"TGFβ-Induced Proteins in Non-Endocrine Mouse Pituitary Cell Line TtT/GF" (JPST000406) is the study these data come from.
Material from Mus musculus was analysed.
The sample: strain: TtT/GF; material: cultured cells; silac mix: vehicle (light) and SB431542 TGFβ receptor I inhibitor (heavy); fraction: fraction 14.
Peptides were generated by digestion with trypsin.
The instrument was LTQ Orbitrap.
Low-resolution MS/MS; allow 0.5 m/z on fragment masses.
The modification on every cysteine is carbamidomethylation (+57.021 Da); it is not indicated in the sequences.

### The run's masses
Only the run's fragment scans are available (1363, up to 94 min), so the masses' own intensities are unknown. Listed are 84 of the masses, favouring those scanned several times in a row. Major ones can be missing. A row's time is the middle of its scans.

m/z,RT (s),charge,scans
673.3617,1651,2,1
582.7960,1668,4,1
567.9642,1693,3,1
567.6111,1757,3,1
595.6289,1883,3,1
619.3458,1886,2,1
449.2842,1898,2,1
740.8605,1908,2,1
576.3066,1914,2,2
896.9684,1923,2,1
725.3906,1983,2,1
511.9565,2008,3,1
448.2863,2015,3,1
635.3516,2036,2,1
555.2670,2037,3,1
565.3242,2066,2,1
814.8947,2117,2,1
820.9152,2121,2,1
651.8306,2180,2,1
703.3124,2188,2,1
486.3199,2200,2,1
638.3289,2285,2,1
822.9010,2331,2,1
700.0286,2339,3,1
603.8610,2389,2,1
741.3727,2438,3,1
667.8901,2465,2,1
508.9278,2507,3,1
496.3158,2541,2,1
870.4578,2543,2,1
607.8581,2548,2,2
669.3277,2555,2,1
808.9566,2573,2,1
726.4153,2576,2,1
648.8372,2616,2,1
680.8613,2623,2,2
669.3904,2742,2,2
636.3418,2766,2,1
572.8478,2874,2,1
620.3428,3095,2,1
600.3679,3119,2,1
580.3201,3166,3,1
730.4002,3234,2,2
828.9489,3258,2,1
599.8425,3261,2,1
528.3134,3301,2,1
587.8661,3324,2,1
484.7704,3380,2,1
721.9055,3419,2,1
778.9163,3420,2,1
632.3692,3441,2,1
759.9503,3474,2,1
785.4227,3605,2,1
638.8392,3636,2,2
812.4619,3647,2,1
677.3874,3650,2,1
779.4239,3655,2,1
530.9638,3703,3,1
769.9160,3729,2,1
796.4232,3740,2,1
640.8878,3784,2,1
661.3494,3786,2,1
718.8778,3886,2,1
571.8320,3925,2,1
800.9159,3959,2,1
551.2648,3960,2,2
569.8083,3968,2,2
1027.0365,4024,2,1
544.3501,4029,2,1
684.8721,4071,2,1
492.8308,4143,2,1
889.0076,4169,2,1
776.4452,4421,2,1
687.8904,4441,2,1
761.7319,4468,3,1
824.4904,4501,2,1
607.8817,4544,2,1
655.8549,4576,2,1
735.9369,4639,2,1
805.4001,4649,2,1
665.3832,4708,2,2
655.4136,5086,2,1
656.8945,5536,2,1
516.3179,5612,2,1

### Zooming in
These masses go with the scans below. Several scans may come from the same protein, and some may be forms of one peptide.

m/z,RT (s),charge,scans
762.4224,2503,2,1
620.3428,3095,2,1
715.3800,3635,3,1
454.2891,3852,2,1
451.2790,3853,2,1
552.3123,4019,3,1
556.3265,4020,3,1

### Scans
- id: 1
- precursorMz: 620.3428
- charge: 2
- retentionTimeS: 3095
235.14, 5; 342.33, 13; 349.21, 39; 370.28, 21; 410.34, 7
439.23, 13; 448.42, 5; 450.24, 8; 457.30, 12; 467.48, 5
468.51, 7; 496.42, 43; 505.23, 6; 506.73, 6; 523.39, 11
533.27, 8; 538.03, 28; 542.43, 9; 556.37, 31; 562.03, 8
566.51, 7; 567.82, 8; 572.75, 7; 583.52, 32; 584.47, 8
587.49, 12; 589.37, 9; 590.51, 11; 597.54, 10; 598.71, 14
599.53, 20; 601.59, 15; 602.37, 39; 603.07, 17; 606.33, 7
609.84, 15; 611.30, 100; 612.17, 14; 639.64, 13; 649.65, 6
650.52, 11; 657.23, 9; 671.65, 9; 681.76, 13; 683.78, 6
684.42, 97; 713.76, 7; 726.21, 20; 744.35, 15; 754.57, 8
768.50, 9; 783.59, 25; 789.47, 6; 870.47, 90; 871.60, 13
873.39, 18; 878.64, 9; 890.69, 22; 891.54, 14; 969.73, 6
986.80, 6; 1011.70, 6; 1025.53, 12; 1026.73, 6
Peptide call: GVGGVSVTSFPAR[Label:13C(6)]
Posterior probability: 99%
From: NIF3-like protein 1 (Nif3l1, Q9EQ80)
Fragment ions:
  235.14 y2-NH3
  342.33 a5
  349.21 y3
  370.28 b5
  439.23 b6-H2O
  457.30 b6
  496.42 y4
  542.43 y11^2
  556.37 b7
  566.51 y5-NH3
  583.52 y5
  584.47 y5 M+1
  611.30 precursor-H2O^2
  657.23 b8
  684.42 y6
  744.35 b9
  783.59 y7
  870.47 y8
  871.60 y8 M+1
  873.39 b10-H2O
  969.73 y9

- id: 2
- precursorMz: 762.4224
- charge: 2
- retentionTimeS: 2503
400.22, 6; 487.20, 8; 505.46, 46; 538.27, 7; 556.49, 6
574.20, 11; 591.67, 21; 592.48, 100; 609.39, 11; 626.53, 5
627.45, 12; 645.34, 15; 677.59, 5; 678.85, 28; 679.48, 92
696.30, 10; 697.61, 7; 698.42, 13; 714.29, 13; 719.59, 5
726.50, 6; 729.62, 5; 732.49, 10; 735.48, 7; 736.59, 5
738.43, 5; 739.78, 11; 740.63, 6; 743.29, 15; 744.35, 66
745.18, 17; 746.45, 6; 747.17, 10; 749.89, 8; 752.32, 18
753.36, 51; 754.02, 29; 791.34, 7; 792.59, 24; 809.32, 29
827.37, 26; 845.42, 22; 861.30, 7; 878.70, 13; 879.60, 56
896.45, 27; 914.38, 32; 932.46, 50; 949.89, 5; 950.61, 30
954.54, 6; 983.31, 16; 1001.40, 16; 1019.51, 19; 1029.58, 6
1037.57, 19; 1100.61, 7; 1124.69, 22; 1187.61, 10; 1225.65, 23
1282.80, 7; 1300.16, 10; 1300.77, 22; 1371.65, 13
Peptide call: AGAVTSSASLSSPALAK[Label:13C(6)]
Posterior probability: 99%
From: Treacle protein (Tcof1, O08784)
Fragment ions:
  400.22 b5
  487.20 b6
  505.46 y5
  574.20 b7
  592.48 y6
  627.45 b8-H2O
  645.34 b8
  679.48 y7
  698.42 y15^2
  732.49 b9
  753.36 precursor-H2O^2
  792.59 y8
  845.42 b10
  879.60 y9
  932.46 b11
  950.61 y10
  1019.51 b12
  1037.57 y11
  1124.69 y12
  1187.61 b14
  1225.65 y13
  1282.80 b15-H2O
  1300.77 b15
  1371.65 b16

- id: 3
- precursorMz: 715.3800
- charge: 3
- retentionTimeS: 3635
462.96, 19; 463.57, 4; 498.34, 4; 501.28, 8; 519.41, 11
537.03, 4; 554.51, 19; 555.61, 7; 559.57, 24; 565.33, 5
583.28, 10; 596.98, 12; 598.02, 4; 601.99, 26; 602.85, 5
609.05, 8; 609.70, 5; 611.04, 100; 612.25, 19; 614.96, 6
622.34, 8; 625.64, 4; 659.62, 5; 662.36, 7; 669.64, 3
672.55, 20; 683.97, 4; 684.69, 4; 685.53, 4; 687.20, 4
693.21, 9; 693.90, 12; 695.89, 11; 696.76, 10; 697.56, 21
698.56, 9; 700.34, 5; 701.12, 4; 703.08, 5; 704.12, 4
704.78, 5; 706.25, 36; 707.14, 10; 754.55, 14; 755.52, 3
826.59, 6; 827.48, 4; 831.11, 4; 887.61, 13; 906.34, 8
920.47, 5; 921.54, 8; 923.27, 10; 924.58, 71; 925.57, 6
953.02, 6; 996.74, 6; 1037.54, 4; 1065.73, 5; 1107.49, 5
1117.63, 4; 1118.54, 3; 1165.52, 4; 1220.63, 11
Peptide call: FSHPTALPQQLPSQQLMSK[Label:13C(6)]
Posterior probability: 99%
From: La-related protein 1 (Larp1, Q6ZQ58)
Fragment ions:
  462.96 y8^2
  519.41 y9^2
  554.51 b10^2
  583.28 y10^2
  601.99 b11-H2O^2
  611.04 b11^2
  659.62 b12^2
  693.90 b13-H2O^2
  695.89 y12^2
  703.08 b13^2
  754.55 b7
  755.52 b7 M+1
  831.11 b15^2
  924.58 y8
  925.57 y8 M+1
  953.02 b17^2
  996.74 b18^2
  1037.54 y9
  1107.49 b10
  1165.52 y10
  1220.63 b11

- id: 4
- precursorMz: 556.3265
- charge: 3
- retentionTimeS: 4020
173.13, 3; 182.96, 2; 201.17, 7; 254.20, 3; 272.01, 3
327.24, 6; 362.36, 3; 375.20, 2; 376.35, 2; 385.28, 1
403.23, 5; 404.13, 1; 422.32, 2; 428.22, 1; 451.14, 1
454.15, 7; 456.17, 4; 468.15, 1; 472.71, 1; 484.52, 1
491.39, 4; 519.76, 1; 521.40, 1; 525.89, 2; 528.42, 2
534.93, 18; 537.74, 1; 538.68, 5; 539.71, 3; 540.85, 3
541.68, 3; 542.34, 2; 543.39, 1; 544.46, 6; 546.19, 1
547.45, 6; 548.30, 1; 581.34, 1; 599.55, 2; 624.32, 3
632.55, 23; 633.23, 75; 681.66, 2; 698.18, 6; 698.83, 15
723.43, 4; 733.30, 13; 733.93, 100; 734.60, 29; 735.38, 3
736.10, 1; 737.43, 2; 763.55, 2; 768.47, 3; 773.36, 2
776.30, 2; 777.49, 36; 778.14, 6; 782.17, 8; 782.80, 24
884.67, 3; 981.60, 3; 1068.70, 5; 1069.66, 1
Peptide call: LSAMPVPFTPELK[Label:13C(6)]PK[Label:13C(6)]
Posterior probability: 90%
From: High mobility group nucleosome-binding domain-containing protein 5 (Hmgn5, Q9JL35)
Fragment ions:
  173.13 a2
  201.17 b2
  254.20 b3-H2O
  272.01 b3
  362.36 y6^2
  375.20 a4
  403.23 b4
  404.13 b4 M+1
  525.89 y9-H2O^2
  534.93 y9^2
  599.55 b6
  633.23 y11^2
  698.83 y12^2
  723.43 y6
  733.93 y13^2
  768.47 y14-H2O^2
  777.49 y14^2
  1068.70 y9
  1069.66 y9 M+1

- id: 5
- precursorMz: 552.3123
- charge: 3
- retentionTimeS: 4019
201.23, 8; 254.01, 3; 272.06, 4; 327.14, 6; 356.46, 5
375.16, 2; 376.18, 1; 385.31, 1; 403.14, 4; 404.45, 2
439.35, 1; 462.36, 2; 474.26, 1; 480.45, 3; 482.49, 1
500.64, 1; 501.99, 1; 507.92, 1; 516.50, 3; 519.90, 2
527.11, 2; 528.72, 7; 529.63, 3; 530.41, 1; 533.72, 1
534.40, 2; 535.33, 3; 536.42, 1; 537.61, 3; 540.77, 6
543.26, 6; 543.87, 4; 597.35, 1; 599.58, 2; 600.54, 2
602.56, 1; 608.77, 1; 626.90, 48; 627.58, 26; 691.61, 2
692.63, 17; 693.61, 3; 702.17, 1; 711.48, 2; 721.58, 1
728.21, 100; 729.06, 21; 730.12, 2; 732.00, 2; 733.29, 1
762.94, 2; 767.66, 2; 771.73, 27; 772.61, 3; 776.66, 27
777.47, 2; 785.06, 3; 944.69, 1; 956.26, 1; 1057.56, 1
Compared with scan 4, this peptide measures about 12.04 Da lighter. Shared peaks include scan 4's b2, b3 and b4. Shifted by that mass, divided by the ion's charge: that scan's y6 to 711.48, y9^2 to 528.72, y11^2 to 626.90, y12^2 to 692.63, y13^2 to 728.21.
Peptide call: LSAMPVPFTPELKPK
Posterior probability: 99%
From: High mobility group nucleosome-binding domain-containing protein 5 (Hmgn5, Q9JL35)
Fragment ions:
  201.23 b2
  254.01 b3-H2O
  272.06 b3
  375.16 a4
  403.14 b4
  480.45 y8^2
  519.90 y9-H2O^2
  528.72 y9^2
  626.90 y11^2
  692.63 y12^2
  711.48 y6
  728.21 y13^2
  771.73 y14^2

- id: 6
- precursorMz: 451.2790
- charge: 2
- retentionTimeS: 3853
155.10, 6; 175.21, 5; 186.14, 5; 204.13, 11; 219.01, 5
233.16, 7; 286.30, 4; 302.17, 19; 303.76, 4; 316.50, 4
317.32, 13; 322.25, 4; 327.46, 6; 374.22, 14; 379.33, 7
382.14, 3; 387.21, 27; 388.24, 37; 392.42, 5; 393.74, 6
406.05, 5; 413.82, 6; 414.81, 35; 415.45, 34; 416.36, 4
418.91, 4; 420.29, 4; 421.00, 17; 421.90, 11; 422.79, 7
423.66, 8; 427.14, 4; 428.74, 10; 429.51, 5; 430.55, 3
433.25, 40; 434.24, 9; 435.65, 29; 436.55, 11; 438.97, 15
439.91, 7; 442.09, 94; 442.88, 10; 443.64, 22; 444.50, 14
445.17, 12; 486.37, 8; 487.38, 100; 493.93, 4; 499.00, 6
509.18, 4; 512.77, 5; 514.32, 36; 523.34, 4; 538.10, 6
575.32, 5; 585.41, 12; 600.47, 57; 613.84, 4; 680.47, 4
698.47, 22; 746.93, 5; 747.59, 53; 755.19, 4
Peptide call: GPFLVALGK
Posterior probability: 99%
From: PDZ and LIM domain protein 5 (Pdlim5, Q8CI51)
Fragment ions:
  155.10 b2
  186.14 y2-H2O
  204.13 y2
  302.17 b3
  317.32 y3
  374.22 y7^2
  388.24 y4
  442.09 precursor-H2O^2
  486.37 a5
  487.38 y5
  514.32 b5
  585.41 b6
  600.47 y6
  680.47 b7-H2O
  698.47 b7
  747.59 y7

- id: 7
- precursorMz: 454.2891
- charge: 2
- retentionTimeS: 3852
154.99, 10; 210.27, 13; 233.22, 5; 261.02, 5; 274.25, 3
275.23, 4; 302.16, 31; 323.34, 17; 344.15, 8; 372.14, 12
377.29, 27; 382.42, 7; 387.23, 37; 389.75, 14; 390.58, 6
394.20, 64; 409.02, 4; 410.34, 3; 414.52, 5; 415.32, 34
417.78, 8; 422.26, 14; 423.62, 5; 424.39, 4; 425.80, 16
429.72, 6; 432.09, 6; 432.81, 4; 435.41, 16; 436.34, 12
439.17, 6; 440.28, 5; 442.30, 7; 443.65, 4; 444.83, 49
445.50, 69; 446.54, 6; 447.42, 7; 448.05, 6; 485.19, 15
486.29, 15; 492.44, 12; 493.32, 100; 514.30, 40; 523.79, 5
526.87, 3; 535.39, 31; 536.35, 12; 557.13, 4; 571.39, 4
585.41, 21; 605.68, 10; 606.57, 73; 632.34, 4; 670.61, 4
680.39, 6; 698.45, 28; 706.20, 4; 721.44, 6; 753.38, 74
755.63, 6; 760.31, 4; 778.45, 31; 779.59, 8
Against scan 6, this peptide measures about 6.02 Da heavier. Recurring here: scan 6's b2, b3, b5, b6 and b7. Moved by the same mass: that scan's y2 to 210.27, y3 to 323.34, y4 to 394.20, y5 to 493.32, y6 to 606.57.
Peptide call: GPFLVALGK[Label:13C(6)]
Posterior probability: 99%
From: PDZ and LIM domain protein 5 (Pdlim5, Q8CI51)
Fragment ions:
  154.99 b2
  210.27 y2
  274.25 a3
  302.16 b3
  323.34 y3
  377.29 y7^2 or y4-NH3
  394.20 y4
  415.32 b4
  425.80 y8^2
  445.50 precursor-H2O^2
  486.29 a5
  493.32 y5
  514.30 b5
  585.41 b6
  606.57 y6
  680.39 b7-H2O
  698.45 b7
  753.38 y7
  755.63 b8

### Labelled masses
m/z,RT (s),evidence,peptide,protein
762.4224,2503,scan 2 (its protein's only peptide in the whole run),AGAVTSSASLSSPALAK[Label:13C(6)],Tcof1 (rests on one peptide)
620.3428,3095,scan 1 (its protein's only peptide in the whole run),GVGGVSVTSFPAR[Label:13C(6)],Nif3l1 (rests on one peptide)
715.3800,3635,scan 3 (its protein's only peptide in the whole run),FSHPTALPQQLPSQQLMSK[Label:13C(6)],Larp1 (rests on one peptide)
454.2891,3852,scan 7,GPFLVALGK[Label:13C(6)],Pdlim5
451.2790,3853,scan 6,GPFLVALGK,Pdlim5
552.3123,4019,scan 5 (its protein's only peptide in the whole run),LSAMPVPFTPELKPK,Hmgn5 (rests on one peptide)
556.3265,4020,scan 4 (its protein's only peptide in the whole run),LSAMPVPFTPELK[Label:13C(6)]PK[Label:13C(6)],Hmgn5 (rests on one peptide)